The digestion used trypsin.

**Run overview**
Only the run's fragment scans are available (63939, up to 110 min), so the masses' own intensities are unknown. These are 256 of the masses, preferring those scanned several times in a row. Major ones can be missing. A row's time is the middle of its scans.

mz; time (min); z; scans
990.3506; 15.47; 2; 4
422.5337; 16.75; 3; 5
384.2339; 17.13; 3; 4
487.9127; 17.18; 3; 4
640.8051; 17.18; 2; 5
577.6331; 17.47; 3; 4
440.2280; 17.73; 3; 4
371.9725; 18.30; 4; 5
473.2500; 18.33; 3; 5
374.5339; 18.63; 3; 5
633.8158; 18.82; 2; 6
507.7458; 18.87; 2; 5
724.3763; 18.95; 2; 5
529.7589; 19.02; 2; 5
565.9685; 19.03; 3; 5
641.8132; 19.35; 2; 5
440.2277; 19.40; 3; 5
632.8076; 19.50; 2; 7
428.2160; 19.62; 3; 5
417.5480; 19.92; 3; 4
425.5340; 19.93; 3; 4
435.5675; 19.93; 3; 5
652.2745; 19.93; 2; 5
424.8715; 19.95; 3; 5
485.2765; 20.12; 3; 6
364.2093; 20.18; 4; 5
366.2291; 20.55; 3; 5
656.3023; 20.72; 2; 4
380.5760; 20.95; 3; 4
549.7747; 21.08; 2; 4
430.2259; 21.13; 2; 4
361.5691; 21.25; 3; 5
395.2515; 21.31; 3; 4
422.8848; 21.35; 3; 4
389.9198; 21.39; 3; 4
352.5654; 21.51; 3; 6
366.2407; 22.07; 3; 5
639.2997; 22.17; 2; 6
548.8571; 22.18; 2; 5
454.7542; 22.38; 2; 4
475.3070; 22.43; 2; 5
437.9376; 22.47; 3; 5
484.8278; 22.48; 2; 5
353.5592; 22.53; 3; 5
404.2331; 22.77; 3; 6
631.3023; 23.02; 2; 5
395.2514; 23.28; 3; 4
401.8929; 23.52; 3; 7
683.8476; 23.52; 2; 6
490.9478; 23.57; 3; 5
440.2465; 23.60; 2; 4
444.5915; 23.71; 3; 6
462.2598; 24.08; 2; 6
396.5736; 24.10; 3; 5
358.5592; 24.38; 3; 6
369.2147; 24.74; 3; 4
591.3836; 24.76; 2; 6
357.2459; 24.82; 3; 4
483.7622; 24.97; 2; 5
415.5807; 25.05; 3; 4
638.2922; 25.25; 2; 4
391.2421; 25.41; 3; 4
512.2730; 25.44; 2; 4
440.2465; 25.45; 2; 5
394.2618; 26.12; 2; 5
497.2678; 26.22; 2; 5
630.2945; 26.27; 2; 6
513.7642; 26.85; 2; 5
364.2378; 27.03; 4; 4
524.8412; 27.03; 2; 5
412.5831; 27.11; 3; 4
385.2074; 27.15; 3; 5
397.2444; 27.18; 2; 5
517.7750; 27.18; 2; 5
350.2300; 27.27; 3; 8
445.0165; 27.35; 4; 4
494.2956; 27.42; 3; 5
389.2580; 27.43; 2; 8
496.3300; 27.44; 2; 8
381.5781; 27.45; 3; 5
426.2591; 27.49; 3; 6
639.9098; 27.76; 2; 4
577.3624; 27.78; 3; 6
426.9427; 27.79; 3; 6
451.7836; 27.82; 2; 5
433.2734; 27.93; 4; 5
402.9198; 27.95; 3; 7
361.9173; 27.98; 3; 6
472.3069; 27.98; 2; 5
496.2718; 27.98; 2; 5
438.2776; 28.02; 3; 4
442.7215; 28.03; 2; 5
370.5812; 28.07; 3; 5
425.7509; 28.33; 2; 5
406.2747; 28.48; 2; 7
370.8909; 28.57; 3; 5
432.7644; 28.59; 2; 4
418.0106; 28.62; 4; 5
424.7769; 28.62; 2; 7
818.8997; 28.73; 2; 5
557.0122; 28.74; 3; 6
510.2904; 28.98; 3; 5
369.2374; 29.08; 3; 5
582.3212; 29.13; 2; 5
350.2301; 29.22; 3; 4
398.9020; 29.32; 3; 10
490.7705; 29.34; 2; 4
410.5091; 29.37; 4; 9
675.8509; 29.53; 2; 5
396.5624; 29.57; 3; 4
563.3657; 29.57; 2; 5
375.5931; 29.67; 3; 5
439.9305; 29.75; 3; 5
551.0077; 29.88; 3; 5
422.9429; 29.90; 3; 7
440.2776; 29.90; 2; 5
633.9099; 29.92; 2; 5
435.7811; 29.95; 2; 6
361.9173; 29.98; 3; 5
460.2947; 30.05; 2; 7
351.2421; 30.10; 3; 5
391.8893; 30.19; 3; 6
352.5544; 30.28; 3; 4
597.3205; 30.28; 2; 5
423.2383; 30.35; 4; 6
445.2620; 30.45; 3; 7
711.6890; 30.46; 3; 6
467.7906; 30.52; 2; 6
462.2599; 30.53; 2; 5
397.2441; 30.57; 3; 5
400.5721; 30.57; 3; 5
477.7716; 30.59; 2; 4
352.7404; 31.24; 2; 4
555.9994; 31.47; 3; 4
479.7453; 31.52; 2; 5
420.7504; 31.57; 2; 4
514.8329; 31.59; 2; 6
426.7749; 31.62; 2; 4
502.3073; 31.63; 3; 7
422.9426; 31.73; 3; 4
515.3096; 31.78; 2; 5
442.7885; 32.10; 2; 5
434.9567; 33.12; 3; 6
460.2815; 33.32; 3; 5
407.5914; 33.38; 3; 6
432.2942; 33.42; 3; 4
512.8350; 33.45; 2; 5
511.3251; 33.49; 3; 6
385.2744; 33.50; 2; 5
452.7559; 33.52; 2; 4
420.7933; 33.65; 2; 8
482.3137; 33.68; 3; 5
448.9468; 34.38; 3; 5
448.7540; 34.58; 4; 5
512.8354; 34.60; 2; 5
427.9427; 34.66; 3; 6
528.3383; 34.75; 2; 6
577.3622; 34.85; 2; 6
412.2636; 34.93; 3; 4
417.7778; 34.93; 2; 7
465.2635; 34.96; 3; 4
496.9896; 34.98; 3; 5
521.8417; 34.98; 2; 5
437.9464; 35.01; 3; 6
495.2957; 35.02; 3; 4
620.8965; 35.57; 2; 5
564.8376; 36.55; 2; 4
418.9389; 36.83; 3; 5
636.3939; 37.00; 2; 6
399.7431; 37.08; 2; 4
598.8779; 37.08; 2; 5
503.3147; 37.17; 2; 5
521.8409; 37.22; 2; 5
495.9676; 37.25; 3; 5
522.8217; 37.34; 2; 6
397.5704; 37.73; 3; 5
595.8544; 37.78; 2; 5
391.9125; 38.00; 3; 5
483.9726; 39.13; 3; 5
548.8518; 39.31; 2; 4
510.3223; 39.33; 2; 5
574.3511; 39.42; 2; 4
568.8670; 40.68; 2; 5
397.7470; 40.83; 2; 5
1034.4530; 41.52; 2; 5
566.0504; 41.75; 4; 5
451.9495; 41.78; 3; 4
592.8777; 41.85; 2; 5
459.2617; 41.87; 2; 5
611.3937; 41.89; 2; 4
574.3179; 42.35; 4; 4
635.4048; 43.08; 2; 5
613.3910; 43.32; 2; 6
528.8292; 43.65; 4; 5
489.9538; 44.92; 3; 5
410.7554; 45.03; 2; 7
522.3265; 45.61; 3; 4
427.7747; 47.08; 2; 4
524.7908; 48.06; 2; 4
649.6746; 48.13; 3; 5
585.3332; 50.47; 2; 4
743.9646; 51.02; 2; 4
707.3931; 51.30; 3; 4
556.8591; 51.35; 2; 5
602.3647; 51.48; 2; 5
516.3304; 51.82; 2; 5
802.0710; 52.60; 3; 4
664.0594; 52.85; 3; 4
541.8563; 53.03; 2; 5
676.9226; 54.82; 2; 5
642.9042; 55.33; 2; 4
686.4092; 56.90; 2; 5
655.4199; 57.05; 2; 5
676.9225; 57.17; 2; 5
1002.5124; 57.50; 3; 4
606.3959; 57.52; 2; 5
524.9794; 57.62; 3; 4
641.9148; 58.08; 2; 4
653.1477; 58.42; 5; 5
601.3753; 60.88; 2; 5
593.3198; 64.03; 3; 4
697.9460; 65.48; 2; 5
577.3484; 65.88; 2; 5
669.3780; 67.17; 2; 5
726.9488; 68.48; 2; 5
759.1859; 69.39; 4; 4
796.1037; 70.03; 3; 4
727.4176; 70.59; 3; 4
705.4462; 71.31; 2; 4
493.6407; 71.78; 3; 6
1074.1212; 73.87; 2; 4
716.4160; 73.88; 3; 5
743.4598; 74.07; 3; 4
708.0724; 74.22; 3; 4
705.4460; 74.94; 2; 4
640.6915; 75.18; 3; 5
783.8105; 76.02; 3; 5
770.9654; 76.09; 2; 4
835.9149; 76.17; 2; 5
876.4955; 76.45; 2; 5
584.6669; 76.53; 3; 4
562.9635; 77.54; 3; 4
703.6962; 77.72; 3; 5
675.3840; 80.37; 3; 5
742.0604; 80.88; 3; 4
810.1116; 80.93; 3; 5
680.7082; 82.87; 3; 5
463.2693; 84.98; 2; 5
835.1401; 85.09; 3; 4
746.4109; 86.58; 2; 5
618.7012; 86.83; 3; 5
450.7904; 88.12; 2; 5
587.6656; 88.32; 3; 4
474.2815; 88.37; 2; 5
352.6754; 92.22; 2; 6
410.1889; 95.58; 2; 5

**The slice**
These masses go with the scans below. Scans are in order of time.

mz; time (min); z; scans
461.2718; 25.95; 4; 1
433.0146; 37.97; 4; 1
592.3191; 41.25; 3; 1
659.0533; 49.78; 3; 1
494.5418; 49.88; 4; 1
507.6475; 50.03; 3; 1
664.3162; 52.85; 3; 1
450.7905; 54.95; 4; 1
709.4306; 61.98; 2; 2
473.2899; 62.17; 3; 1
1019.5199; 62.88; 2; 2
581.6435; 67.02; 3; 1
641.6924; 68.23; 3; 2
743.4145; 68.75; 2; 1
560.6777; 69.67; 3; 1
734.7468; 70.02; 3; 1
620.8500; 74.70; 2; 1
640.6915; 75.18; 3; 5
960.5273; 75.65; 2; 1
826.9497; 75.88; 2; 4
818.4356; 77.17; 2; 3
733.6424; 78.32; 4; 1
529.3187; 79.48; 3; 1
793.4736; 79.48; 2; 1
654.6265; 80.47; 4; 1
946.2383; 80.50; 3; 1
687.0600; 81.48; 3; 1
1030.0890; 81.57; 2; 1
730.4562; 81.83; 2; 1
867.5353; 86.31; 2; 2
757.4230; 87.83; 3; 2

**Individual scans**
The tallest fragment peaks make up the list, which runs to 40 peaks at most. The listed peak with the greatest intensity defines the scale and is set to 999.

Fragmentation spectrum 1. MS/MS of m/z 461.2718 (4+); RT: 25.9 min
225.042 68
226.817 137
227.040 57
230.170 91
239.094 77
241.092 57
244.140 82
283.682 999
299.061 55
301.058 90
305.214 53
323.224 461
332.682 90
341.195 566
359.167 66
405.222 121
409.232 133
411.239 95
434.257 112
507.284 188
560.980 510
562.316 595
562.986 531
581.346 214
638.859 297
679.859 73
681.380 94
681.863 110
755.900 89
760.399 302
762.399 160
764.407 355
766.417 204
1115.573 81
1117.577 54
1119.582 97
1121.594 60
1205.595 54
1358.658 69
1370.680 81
Peptide call: not identified

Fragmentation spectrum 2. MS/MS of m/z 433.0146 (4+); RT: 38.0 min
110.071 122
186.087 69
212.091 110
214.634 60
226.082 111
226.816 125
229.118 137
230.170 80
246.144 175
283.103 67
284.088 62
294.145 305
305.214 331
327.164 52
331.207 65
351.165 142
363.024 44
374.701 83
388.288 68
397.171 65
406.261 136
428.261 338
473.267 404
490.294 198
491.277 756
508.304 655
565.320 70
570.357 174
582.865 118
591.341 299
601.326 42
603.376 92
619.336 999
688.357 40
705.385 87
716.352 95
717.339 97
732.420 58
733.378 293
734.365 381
Peptide call: [+304.2071]-ANEIK[+304.2071]HPVGR [99%]
Identified fragments:
ion	m/z
Imm-H	110.071
y4^2	214.634
cleaved tag	305.214
y3	331.207
y4	428.261
b2-NH3	473.267
b2	490.294
y5	565.320
b5^2	582.865
a3	591.341
b3-H2O	601.326
b3	619.336
b4	732.420

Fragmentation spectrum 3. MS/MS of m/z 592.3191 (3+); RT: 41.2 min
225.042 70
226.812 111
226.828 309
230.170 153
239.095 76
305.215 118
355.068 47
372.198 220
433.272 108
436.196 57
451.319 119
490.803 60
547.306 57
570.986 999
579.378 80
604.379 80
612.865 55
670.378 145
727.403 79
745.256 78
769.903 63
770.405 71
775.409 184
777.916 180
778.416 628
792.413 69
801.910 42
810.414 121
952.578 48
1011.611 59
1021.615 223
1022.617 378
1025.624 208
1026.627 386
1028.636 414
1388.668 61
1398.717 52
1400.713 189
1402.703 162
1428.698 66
Peptide call: [+304.2071]-NK[+304.2071]ELMDNM[+15.9949]R [90%]
Identified fragments:
ion	m/z
cleaved tag	305.215
y3-CH4SO	372.198
y3	436.196
b3^2	490.803
prec-CH4SO^3	570.986
b5^2	612.865
b6^2	670.378
b7^2	727.403

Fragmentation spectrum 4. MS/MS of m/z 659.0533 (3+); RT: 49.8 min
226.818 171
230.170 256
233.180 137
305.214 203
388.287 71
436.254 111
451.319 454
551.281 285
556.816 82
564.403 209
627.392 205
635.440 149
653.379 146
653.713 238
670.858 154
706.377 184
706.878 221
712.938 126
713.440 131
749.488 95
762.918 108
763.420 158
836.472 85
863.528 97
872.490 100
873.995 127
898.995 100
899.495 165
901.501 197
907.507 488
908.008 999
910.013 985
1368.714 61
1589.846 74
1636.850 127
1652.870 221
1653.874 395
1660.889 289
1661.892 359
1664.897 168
Peptide call: [+304.2071]-MDK[+304.2071]ENNALK[+304.2071] [99%]
Identified fragments:
ion	m/z
cleaved tag	305.214
b1	436.254
y1	451.319
b2	551.281
b4^2	556.816
y2	564.403
y3	635.440
prec-NH3^3	653.379
prec-NH3^3 M+1	653.713
b6^2	670.858
b7^2	706.377
b7^2 M+1	706.878
y7^2	712.938
y7^2 M+1	713.440
y4	749.488
b8^2	762.918
b8^2 M+1	763.420
y5	863.528

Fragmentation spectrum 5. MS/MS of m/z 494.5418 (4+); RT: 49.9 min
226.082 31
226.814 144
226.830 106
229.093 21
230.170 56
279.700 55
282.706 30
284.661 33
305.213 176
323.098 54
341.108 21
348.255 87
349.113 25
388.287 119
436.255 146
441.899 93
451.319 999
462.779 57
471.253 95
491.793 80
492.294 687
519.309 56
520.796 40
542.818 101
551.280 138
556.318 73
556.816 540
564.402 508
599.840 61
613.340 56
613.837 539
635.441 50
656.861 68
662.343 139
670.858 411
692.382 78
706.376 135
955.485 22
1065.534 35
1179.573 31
The same neutral mass as scan 4, in a different charge state and at about the same time. Recurring here: that scan's b1, b2, b4^2, b6^2, b7^2, y1, y2 and y3.
Peptide call: [+304.2071]-MDK[+304.2071]ENNALK[+304.2071] [99%]
Identified fragments:
ion	m/z
internal NN	229.093
y2^2	282.706
cleaved tag	305.213
b1	436.255
y1	451.319
b3^2	492.294
b2	551.280
b4^2	556.816
y2	564.402
b5^2	613.837
y3	635.441
b6-NH3^2	662.343
b6^2	670.858
b7^2	706.376

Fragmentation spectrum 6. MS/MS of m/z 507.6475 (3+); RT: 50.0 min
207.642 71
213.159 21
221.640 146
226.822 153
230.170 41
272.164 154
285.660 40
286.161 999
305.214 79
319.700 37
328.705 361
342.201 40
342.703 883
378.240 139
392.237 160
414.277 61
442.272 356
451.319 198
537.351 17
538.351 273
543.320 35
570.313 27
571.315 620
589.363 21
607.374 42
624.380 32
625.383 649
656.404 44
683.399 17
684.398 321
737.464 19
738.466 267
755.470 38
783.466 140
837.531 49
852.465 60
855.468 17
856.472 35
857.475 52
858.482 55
Peptide call: [+304.2071]-HELVISSK[+304.2071] [99%]
Identified fragments:
ion	m/z
internal LV	213.159
b1^2	221.640
b2^2	286.161
cleaved tag	305.214
internal ELV	342.201
b3^2	342.703
b4^2	392.237
a1	414.277
b1	442.272
y1	451.319
y2	538.351
a2	543.320
b2	571.315
y3-H2O	607.374
y3	625.383
a3	656.404
b3	684.398
y4	738.466
a4	755.470
b4	783.466
y5	837.531

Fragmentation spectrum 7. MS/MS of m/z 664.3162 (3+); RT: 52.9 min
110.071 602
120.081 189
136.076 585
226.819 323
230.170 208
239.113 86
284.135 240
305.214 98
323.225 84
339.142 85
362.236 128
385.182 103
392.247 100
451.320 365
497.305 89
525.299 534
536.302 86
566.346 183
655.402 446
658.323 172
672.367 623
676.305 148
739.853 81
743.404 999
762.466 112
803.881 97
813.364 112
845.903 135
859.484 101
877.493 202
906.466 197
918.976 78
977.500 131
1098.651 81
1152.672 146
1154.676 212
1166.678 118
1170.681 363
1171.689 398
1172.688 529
Peptide call: [+304.2071]-GYFAYASNHYQTHQ [99%]
Identified fragments:
ion	m/z
Imm-H	110.071
Imm-F	120.081
Imm-Y	136.076
internal TH	239.113
y2	284.135
cleaved tag	305.214
internal SNH	339.142
b1	362.236
y3	385.182
a2	497.305
b2	525.299
b9^2	658.323
b3	672.367
y5	676.305
b10^2	739.853
b4	743.404
b11^2	803.881
y6	813.364
b5	906.466
b6	977.500

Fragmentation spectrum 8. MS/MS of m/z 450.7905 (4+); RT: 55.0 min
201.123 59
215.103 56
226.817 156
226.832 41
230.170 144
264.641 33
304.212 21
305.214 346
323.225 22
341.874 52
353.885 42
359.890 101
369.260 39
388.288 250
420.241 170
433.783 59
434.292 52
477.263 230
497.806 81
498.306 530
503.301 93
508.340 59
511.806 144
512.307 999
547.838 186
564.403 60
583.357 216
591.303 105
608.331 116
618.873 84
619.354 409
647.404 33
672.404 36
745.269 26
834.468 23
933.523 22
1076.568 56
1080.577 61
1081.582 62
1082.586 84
Peptide call: [+304.2071]-K[+304.2071]EEVAALK[+304.2071] [99%]
Identified fragments:
ion	m/z
cleaved tag	305.214
b1^2	369.260
b2^2	433.783
y1-NH3	434.292
b3^2	498.306
b4^2	547.838
y2	564.403
b5^2	583.357
b6^2	618.873

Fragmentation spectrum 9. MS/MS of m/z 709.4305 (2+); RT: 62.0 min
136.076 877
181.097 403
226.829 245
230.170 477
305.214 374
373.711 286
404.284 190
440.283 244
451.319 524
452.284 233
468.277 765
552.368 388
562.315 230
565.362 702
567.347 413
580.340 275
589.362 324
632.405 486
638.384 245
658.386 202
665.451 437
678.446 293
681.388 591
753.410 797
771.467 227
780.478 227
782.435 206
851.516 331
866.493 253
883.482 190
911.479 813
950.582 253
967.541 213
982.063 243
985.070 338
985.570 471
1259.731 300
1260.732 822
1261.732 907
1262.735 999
Peptide call: [+304.2071]-YVADLTK[+304.2071] [99%]
Identified fragments:
ion	m/z
Imm-Y	136.076
cleaved tag	305.214
a1	440.283
y1	451.319
b1	468.277
y2	552.368
b2	567.347
b3	638.384
y3	665.451
b4	753.410
y4	780.478
y5	851.516
b5	866.493
y6	950.582
b6	967.541

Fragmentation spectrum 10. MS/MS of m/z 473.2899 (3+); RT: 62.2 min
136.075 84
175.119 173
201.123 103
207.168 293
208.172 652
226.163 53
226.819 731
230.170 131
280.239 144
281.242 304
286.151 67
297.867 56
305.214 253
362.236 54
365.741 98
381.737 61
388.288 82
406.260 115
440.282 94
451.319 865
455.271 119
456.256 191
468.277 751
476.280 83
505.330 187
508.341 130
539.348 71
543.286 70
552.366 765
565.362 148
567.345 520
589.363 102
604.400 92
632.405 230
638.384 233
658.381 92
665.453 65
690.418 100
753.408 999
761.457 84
Same neutral mass as scan 9, in a different charge state and at about the same time. Recurring here: scan 9's b1, b2, b3, b4, y1, y2 and y3.
Peptide call: [+304.2071]-YVADLTK[+304.2071] [98%]
Identified fragments:
ion	m/z
Imm-Y	136.075
y1^2	226.163
cleaved tag	305.214
y4-H2O^2	381.737
a1	440.282
y1	451.319
b1	468.277
a2	539.348
y2	552.366
b2	567.345
b3	638.384
y3	665.453
b4	753.408

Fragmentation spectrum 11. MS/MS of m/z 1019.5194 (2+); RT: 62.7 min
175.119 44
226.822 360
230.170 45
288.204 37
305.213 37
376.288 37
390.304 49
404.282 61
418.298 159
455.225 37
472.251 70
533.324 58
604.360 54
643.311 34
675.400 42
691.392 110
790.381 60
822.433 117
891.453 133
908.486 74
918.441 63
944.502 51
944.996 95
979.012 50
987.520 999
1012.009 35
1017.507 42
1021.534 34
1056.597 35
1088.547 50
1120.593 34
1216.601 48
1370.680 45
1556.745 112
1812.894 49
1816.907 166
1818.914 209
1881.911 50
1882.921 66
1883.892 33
Peptide call: [+304.2071]-LGEAM[+15.9949]QAVQFGNPAER [99%]
Identified fragments:
ion	m/z
y1	175.119
cleaved tag	305.213
a1	390.304
b1	418.298
y4-NH3	455.225
y4	472.251
b3	604.360
y6	643.311
b4	675.400
y7	790.381
b5	822.433
y8	918.441
prec-CH4SO^2	987.520
y9	1017.507
b7	1021.534
b8-CH4SO	1056.597
y10	1088.547
b8	1120.593
y11	1216.601
y13-CH4SO	1370.680
y15-CH4SO	1556.745

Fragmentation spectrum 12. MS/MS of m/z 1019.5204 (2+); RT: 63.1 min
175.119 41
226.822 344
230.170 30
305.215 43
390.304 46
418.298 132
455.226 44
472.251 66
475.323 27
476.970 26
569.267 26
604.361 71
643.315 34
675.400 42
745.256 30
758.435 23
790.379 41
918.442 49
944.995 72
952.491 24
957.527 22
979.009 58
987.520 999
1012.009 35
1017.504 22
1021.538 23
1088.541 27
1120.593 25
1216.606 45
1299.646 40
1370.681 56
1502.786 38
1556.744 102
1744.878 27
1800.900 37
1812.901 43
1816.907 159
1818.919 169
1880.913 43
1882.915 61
The same precursor as scan 11 and at about the same time. Recurring here: that scan's y1, y4, y6, y7, y8, y9, y10 and y11.
Peptide call: [+304.2071]-LGEAM[+15.9949]QAVQFGNPAER [99%]
Identified fragments:
ion	m/z
y1	175.119
cleaved tag	305.215
a1	390.304
b1	418.298
y4-NH3	455.226
y4	472.251
b2	475.323
y5-NH3	569.267
b3	604.361
y6	643.315
b4	675.400
b5-CH4SO	758.435
y7	790.379
y8	918.442
b7-CH4SO	957.527
prec-CH4SO^2	987.520
y9	1017.504
b7	1021.538
y10	1088.541
b8	1120.593
y11	1216.606
y12-CH4SO	1299.646
y13-CH4SO	1370.681
b12-CH4SO	1502.786
y15-CH4SO	1556.744

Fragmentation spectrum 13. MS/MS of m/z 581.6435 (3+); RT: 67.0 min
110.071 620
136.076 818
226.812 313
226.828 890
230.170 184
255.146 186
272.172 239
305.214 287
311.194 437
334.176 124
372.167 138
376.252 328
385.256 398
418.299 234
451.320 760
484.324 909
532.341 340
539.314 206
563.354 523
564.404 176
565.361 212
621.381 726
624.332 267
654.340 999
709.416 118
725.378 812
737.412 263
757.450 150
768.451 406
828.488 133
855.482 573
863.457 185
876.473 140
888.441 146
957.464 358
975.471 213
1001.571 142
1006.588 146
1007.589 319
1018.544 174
Peptide call: [+304.2071]-AYDAYSFHVLPR [99%]
Identified fragments:
ion	m/z
Imm-H	110.071
Imm-Y	136.076
y2-NH3	255.146
y2	272.172
cleaved tag	305.214
y5^2	311.194
internal SFH	372.167
b1	376.252
y3	385.256
y4	484.324
b2	539.314
y5	621.381
b3	654.340
b4	725.378
y6	768.451
y7	855.482
b5	888.441
b6-H2O	957.464
b6	975.471
y8	1018.544

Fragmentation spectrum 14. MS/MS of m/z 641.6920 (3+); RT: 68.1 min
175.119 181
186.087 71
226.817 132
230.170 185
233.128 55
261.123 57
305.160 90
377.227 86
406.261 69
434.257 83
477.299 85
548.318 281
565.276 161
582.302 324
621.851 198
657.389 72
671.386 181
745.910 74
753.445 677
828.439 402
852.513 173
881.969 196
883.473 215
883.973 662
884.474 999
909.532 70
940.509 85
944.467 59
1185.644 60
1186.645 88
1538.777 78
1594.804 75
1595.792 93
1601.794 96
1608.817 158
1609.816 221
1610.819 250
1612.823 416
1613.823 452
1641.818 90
Peptide call: [+304.2071]-ENK[+304.2071]DFVPYFR [99%]
Identified fragments:
ion	m/z
y1	175.119
y2-NH3	305.160
a1	406.261
b1	434.257
b4^2	548.318
y4-NH3	565.276
y4	582.302
b5^2	621.851
b6^2	671.386
y6	828.439

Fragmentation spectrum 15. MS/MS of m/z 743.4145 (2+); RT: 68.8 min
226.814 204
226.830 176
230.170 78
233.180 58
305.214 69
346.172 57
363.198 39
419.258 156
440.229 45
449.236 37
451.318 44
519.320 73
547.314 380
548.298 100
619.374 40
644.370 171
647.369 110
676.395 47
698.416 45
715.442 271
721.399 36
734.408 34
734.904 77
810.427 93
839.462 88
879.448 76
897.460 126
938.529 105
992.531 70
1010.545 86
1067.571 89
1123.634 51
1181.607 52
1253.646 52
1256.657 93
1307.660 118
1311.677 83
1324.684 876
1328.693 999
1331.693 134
Peptide call: [+304.2071]-NEVYSLISTR [99%]
Identified fragments:
ion	m/z
cleaved tag	305.214
y3-NH3	346.172
y3	363.198
b1	419.258
b2	548.298
a3	619.374
b3	647.369
y6	676.395
prec-H2O^2	734.408
prec-NH3^2	734.904
b4	810.427
y7	839.462
b5-H2O	879.448
b5	897.460
y8	938.529
b6-H2O	992.531
b6	1010.545
y9	1067.571
b7	1123.634

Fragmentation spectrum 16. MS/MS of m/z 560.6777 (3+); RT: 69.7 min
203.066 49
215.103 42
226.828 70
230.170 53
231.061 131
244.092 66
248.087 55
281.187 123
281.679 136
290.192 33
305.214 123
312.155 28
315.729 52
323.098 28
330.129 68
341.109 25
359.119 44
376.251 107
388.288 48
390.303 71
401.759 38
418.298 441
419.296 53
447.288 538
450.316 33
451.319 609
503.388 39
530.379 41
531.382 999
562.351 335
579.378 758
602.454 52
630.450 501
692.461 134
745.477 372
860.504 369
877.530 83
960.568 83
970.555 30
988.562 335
Peptide call: [+304.2071]-LLVDDQIQK[+304.2071] [99%]
Identified fragments:
ion	m/z
internal DD-CO	203.066
internal VD	215.103
internal DD	231.061
internal DQ	244.092
y2-NH3^2	281.679
y2^2	290.192
cleaved tag	305.214
internal VDD	330.129
internal DDQ	359.119
a1	390.303
b1	418.298
y1	451.319
a2	503.388
b2	531.382
y2-NH3	562.351
y2	579.378
a3	602.454
b3	630.450
y3	692.461
b4	745.477
b5	860.504
a6	960.568
b6-H2O	970.555
b6	988.562

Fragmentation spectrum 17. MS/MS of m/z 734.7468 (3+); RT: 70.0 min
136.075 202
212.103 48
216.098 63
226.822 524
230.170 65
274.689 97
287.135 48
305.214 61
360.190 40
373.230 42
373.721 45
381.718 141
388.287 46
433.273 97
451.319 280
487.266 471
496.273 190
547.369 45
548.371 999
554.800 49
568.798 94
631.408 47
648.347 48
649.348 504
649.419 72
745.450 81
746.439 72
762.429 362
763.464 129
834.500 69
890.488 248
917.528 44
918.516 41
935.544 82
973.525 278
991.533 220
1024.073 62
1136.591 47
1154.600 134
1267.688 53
Peptide call: [+304.2071]-QTDLQTYLTANTPK[+304.2071] [99%]
Identified fragments:
ion	m/z
Imm-Y	136.075
internal NT	216.098
y2^2	274.689
internal TAN	287.135
cleaved tag	305.214
y4-H2O^2	373.230
y4-NH3^2	373.721
b1	433.273
y1	451.319
y2	548.371
y3-H2O	631.408
b3	649.348
y3	649.419
y4-H2O	745.450
y4-NH3	746.439
b4	762.429
y4	763.464
y5	834.500
b5	890.488
y6-H2O	917.528
y6-NH3	918.516
y6	935.544
b6-H2O	973.525
b6	991.533
b7-H2O	1136.591
b7	1154.600
b8	1267.688

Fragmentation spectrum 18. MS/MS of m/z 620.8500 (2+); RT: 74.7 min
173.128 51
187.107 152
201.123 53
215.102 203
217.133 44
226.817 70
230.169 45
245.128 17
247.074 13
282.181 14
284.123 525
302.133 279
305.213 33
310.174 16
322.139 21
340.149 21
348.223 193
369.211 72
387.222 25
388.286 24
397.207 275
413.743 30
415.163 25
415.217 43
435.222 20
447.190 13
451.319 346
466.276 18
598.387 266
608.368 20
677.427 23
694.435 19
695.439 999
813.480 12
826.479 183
Peptide call: DVSIMPFK[+304.2071] [99%]
Identified fragments:
ion	m/z
internal SI-CO	173.128
a2	187.107
internal SI	201.123
b2	215.102
internal PF-CO	217.133
internal PF	245.128
b3-H2O	284.123
b3	302.133
cleaved tag	305.213
a4	387.222
b4-H2O	397.207
y4^2	413.743
b4	415.217
y1	451.319
y2	598.387
y3-H2O	677.427
y3	695.439
y4	826.479

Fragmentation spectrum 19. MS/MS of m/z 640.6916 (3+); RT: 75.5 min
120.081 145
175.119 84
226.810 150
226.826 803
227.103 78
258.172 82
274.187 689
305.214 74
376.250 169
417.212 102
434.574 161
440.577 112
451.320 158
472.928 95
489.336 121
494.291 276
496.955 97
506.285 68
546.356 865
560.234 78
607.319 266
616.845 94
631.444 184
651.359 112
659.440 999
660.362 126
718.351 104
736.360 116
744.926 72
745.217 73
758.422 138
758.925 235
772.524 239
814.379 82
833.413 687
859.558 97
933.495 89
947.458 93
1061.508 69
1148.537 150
Peptide call: [+304.2071]-AIGIISNNPEFADVR [90%]
Identified fragments:
ion	m/z
Imm-F	120.081
y1	175.119
internal PE	227.103
y2	274.187
cleaved tag	305.214
b1	376.250
y7^2	417.212
b2	489.336
b3	546.356
internal PEFAD	560.234
y5	607.319
a4	631.444
b4	659.440
y6-H2O	718.351
y6	736.360
b5	772.524
y7	833.413
b6	859.558
y8	947.458
y9	1061.508
y10	1148.537

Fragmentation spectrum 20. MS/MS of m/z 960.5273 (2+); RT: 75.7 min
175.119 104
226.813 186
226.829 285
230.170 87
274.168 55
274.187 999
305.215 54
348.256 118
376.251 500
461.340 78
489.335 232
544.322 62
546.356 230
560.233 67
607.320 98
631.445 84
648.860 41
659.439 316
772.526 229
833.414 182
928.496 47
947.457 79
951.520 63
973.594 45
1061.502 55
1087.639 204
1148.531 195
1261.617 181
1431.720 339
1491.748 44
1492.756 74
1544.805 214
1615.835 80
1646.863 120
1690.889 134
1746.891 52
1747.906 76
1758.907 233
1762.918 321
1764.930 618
Same neutral mass as scan 19, in a different charge state and at about the same time. Recurring here: that scan's b5, y1, y2, y5, y7, y8, y9 and y10.
Peptide call: [+304.2071]-AIGIISNNPEFADVR [99%]
Identified fragments:
ion	m/z
y1	175.119
y2	274.187
cleaved tag	305.215
a1	348.256
b1	376.251
a2	461.340
b2	489.335
b3	546.356
internal PEFAD	560.233
y5	607.320
a4	631.445
b4	659.439
b5	772.526
y7	833.414
y8	947.457
prec-H2O^2	951.520
b7	973.594
y9	1061.502
b8	1087.639
y10	1148.531
y11	1261.617
y13	1431.720
y14	1544.805
b13	1646.863

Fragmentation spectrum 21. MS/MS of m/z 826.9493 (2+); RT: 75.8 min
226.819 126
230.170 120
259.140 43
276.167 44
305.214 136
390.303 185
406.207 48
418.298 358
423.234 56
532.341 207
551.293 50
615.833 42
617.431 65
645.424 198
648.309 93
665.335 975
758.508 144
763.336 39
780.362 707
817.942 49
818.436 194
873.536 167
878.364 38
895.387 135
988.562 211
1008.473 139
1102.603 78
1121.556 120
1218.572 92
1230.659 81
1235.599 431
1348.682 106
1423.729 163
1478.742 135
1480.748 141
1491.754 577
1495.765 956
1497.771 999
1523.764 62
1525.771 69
Peptide call: [+304.2071]-INLLDDNQFTR [99%]
Identified fragments:
ion	m/z
y2-NH3	259.140
y2	276.167
cleaved tag	305.214
a1	390.303
y3-NH3	406.207
b1	418.298
y3	423.234
b2	532.341
y4	551.293
a3	617.431
b3	645.424
y5-NH3	648.309
y5	665.335
b4	758.508
y6-NH3	763.336
y6	780.362
prec-H2O^2	817.942
prec-NH3^2	818.436
b5	873.536
y7-NH3	878.364
y7	895.387
b6	988.562
y8	1008.473
b7	1102.603
y9	1121.556
y10-NH3	1218.572
b8	1230.659
y10	1235.599

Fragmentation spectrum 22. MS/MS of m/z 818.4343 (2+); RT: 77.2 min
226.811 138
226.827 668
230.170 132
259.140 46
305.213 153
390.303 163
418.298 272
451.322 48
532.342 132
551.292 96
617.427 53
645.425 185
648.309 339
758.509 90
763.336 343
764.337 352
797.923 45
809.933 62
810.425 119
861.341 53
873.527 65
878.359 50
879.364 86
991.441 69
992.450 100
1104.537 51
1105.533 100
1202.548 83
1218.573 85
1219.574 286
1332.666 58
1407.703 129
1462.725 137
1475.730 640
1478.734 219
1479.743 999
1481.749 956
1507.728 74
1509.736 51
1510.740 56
Against scan 21, this peptide measures about 17.03 Da lighter. The peaks in common include scan 21's b1, b2, b3, b4, b5 and y4. Moved by the same mass: that scan's y5 to 648.309, y6 to 763.336, y7 to 878.359, y8 to 991.441, y9 to 1104.537.
Peptide call: [+304.2071]-INLLDDN[-17.0265]QFTR [70%]
Identified fragments:
ion	m/z
y2-NH3	259.140
cleaved tag	305.213
a1	390.303
b1	418.298
b2	532.342
y4	551.292
a3	617.427
b3	645.425
y5	648.309
b4	758.509
y6	763.336
y7-NH3	861.341
b5	873.527
y7	878.359
y8	991.441
y9	1104.537
y10	1218.573

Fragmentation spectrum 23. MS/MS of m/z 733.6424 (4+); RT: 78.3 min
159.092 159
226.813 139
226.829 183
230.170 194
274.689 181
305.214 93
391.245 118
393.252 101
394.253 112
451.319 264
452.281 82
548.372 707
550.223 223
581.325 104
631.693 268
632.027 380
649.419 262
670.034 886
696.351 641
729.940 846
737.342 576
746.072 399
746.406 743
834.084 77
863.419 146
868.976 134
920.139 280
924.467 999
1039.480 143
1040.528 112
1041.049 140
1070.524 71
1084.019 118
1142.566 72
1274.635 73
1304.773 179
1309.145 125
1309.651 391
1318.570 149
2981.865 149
Peptide call: [+304.2071]-FEDLDDRYDLRPSAWVTPK[+304.2071] [99%]
Identified fragments:
ion	m/z
Imm-W	159.092
y2^2	274.689
cleaved tag	305.214
y1	451.319
b1	452.281
y2	548.372
internal DDRY	550.223
b2	581.325
y13^3	631.693
y13^3 M+1	632.027
y3	649.419
y14^3	670.034
b3	696.351
y10^2	729.940
b9^2	737.342
y16^3	746.072
y16^3 M+1	746.406
b11-NH3^2	863.419
b5	924.467
b6	1039.480
b15-NH3^2	1084.019

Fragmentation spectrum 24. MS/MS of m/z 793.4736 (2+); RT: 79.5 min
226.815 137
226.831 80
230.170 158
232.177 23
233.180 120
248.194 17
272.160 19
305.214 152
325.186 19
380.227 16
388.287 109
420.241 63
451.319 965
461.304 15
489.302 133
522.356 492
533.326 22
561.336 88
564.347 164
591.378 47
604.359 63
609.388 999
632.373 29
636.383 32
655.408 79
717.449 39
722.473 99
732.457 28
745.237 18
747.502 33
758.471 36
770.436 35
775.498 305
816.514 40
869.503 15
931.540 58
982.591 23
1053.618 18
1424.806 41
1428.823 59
Peptide call: [+304.2071]-DIALVDGFK[+304.2071] [99%]
Identified fragments:
ion	m/z
cleaved tag	305.214
b1	420.241
y1	451.319
b2	533.326
b3	604.359
y3	655.408
b4	717.449
y4	770.436
b5	816.514
y5	869.503
b6	931.540
y6	982.591
y7	1053.618

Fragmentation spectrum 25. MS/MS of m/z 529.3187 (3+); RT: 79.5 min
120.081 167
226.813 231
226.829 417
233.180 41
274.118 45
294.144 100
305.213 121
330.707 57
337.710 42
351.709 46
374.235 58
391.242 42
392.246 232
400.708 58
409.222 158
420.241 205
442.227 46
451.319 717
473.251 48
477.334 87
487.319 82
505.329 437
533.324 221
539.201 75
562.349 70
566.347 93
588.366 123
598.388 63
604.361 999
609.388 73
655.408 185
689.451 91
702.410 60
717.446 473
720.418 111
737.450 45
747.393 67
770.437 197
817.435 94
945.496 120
The same neutral mass as scan 24, at another charge and at about the same time. Shared peaks include that scan's b1, b2, b3, b4, y1, y3 and y4.
Peptide call: [+304.2071]-DIALVDGFK[+304.2071] [99%]
Identified fragments:
ion	m/z
Imm-F	120.081
cleaved tag	305.213
a1	392.246
b1	420.241
y1	451.319
a2	505.329
b2	533.324
y2	598.388
b3	604.361
y3	655.408
a4	689.451
b4	717.446
y4	770.437

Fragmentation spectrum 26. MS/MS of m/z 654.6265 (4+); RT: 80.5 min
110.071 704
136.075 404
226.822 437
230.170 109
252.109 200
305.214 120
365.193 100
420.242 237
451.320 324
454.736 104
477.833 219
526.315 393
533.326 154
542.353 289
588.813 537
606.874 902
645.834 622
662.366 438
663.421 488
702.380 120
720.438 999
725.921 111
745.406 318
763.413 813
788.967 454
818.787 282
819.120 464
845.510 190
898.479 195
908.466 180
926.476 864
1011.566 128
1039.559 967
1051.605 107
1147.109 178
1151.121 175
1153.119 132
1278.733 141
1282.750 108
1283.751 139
Peptide call: [+304.2071]-DLETYLHNIEEAK[+304.2071]K[+304.2071] [99%]
Identified fragments:
ion	m/z
Imm-H	110.071
Imm-Y	136.075
internal HN	252.109
cleaved tag	305.214
internal LHN	365.193
b1	420.242
y1	451.320
y3^2	477.833
y8^3	526.315
b2	533.326
y4^2	542.353
b7^2	588.813
y5^2	606.874
b8^2	645.834
b3	662.366
y6^2	663.421
b9^2	702.380
y7^2	720.438
b4-H2O	745.406
b4	763.413
y8^2	788.967
y9^2	845.510
a5	898.479
b5-H2O	908.466
b5	926.476
a6	1011.566
b6	1039.559

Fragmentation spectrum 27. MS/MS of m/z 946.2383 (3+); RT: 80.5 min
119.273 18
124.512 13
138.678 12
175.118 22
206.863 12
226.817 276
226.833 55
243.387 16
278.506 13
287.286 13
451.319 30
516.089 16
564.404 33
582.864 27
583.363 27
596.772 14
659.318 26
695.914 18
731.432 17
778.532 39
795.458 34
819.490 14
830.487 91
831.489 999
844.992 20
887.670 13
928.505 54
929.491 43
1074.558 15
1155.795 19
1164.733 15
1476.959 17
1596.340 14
Peptide call: [+304.2071]-K[+304.2071]LDQAPEAQVELQTLIK[+304.2071] [90%]
Identified fragments:
ion	m/z
y1	451.319
y2	564.404
b5^2	582.864
b5^2 M+1	583.363
b7^2	695.914
b8^2	731.432
y4	778.532
b9^2	795.458
b10^2	844.992
b5	1164.733

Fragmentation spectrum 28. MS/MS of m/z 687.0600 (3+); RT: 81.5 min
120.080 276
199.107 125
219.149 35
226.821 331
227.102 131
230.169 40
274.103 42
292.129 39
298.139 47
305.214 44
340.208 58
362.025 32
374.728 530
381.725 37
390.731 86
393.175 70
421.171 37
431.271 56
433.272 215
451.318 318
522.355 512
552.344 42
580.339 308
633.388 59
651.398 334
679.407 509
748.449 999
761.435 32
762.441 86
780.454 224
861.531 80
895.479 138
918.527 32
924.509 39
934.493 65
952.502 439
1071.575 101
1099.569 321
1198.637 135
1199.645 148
Peptide call: [+304.2071]-QFVTDGFVLPEAK[+304.2071] [99%]
Identified fragments:
ion	m/z
Imm-F	120.080
internal PE-CO	199.107
internal PE	227.102
internal TDG	274.103
internal PEA	298.139
cleaved tag	305.214
y4^2	374.728
internal TDGF	421.171
y5^2	431.271
b1	433.272
y1	451.318
y2	522.355
a2	552.344
b2	580.339
y3-H2O	633.388
y3	651.398
b3	679.407
y4	748.449
b4-H2O	762.441
b4	780.454
y5	861.531
b5	895.479
a6	924.509
b6-H2O	934.493
b6	952.502
a7	1071.575
b7	1099.569
b8	1198.637
b8 M+1	1199.645

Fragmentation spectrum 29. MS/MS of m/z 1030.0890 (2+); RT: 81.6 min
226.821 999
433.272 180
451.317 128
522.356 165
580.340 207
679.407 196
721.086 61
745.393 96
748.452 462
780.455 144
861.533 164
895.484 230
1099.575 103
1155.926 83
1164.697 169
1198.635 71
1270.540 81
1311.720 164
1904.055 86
Same neutral mass as scan 28, at another charge and at about the same time. Shared peaks include that scan's b4, b5, b7, b8, y1, y2, y4 and y5.
Peptide call: [+304.2071]-QFVTDGFVLPEAK[+304.2071] [99%]
Identified fragments:
ion	m/z
b1	433.272
y1	451.317
y2	522.356
b2	580.340
b3	679.407
y4	748.452
b4	780.455
y5	861.533
b5	895.484
b7	1099.575
y8	1164.697
b8	1198.635
b9	1311.720

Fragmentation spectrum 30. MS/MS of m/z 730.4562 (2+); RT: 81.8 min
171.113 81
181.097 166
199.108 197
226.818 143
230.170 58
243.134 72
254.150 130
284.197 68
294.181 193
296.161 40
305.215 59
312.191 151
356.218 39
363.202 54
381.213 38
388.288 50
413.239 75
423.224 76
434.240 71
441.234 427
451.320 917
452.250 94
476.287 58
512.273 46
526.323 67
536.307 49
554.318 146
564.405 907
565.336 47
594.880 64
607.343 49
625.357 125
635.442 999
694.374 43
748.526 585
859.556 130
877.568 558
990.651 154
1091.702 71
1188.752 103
Peptide call: ASLPTIELALK[+304.2071] [99%]
Identified fragments:
ion	m/z
internal PT-CO	171.113
internal PT-H2O	181.097
internal PT	199.108
internal IE	243.134
b3-H2O	254.150
internal LPT-H2O	294.181
cleaved tag	305.215
internal LPT	312.191
internal IEL	356.218
internal PTIE	441.234
y1	451.320
b5-H2O	452.250
internal PTIEL	554.318
y2	564.405
b6-H2O	565.336
y8^2	594.880
internal PTIELA	625.357
y3	635.442
b7-H2O	694.374
y4	748.526
y5-H2O	859.556
y5	877.568
y6	990.651
y7	1091.702
y8	1188.752

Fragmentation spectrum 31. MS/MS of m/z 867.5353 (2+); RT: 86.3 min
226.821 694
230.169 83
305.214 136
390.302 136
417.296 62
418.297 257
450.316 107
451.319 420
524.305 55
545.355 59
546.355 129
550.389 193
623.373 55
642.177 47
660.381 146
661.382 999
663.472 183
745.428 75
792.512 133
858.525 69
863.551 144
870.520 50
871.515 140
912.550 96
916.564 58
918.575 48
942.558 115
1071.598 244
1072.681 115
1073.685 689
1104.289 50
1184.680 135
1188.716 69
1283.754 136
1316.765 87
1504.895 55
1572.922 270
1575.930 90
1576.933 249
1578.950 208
Peptide call: [+304.2071]-LQDPLAELVK[+304.2071] [99%]
Identified fragments:
ion	m/z
cleaved tag	305.214
a1	390.302
b1	418.297
y1	451.319
internal PLAEL	524.305
b2	546.355
y2	550.389
internal PLAELV	623.373
b3	661.382
y3	663.472
y4	792.512
prec-H2O^2	858.525
y5	863.551
b5	871.515
b6	942.558
b7	1071.598
y7	1073.685
b8	1184.680
y8	1188.716
b9	1283.754
y9	1316.765

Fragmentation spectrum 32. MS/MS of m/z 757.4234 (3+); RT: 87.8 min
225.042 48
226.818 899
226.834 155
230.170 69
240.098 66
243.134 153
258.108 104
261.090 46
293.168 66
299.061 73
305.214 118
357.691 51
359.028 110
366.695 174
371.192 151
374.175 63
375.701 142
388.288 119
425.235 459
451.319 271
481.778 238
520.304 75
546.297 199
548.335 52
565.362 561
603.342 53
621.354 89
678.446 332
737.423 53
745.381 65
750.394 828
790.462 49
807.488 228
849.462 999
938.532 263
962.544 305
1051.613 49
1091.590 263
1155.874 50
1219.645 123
Peptide call: [+304.2071]-GASTEVLEQIMELNK[+304.2071] [99%]
Identified fragments:
ion	m/z
internal EQ-H2O	240.098
internal LE	243.134
internal EQ	258.108
internal ME	261.090
cleaved tag	305.214
internal LEQ	371.192
internal IME	374.175
y1	451.319
b3	520.304
y2-NH3	548.335
y2	565.362
b4-H2O	603.342
b4	621.354
y3	678.446
b5	750.394
y4-NH3	790.462
y4	807.488
b6	849.462
y5	938.532
b7	962.544
y6	1051.613
b8	1091.590
b9	1219.645

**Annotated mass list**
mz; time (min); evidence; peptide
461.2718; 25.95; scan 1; no label
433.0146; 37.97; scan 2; [+304.2071]-ANEIK[+304.2071]HPVGR
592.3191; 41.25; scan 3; [+304.2071]-NK[+304.2071]ELMDNM[+15.9949]R
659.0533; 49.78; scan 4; [+304.2071]-MDK[+304.2071]ENNALK[+304.2071]
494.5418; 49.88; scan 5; [+304.2071]-MDK[+304.2071]ENNALK[+304.2071]
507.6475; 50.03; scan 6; [+304.2071]-HELVISSK[+304.2071]
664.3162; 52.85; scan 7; [+304.2071]-GYFAYASNHYQTHQ
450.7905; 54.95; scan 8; [+304.2071]-K[+304.2071]EEVAALK[+304.2071]
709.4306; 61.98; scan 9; [+304.2071]-YVADLTK[+304.2071]
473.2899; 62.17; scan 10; [+304.2071]-YVADLTK[+304.2071]
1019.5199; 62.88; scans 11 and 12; [+304.2071]-LGEAM[+15.9949]QAVQFGNPAER
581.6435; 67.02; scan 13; [+304.2071]-AYDAYSFHVLPR
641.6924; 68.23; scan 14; [+304.2071]-ENK[+304.2071]DFVPYFR
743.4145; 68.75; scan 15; [+304.2071]-NEVYSLISTR
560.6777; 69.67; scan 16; [+304.2071]-LLVDDQIQK[+304.2071]
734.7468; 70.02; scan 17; [+304.2071]-QTDLQTYLTANTPK[+304.2071]
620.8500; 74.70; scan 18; DVSIMPFK[+304.2071]
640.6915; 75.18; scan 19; [+304.2071]-AIGIISNNPEFADVR
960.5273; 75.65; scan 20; [+304.2071]-AIGIISNNPEFADVR
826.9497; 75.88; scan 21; [+304.2071]-INLLDDNQFTR
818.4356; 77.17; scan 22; [+304.2071]-INLLDDN[-17.0265]QFTR (uncertain)
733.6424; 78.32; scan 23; [+304.2071]-FEDLDDRYDLRPSAWVTPK[+304.2071]
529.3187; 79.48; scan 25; [+304.2071]-DIALVDGFK[+304.2071]
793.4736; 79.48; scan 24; [+304.2071]-DIALVDGFK[+304.2071]
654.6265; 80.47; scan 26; [+304.2071]-DLETYLHNIEEAK[+304.2071]K[+304.2071]
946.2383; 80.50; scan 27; [+304.2071]-K[+304.2071]LDQAPEAQVELQTLIK[+304.2071]
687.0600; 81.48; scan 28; [+304.2071]-QFVTDGFVLPEAK[+304.2071]
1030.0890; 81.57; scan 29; [+304.2071]-QFVTDGFVLPEAK[+304.2071]
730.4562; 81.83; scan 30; ASLPTIELALK[+304.2071]
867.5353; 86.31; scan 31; [+304.2071]-LQDPLAELVK[+304.2071]
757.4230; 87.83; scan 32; [+304.2071]-GASTEVLEQIMELNK[+304.2071]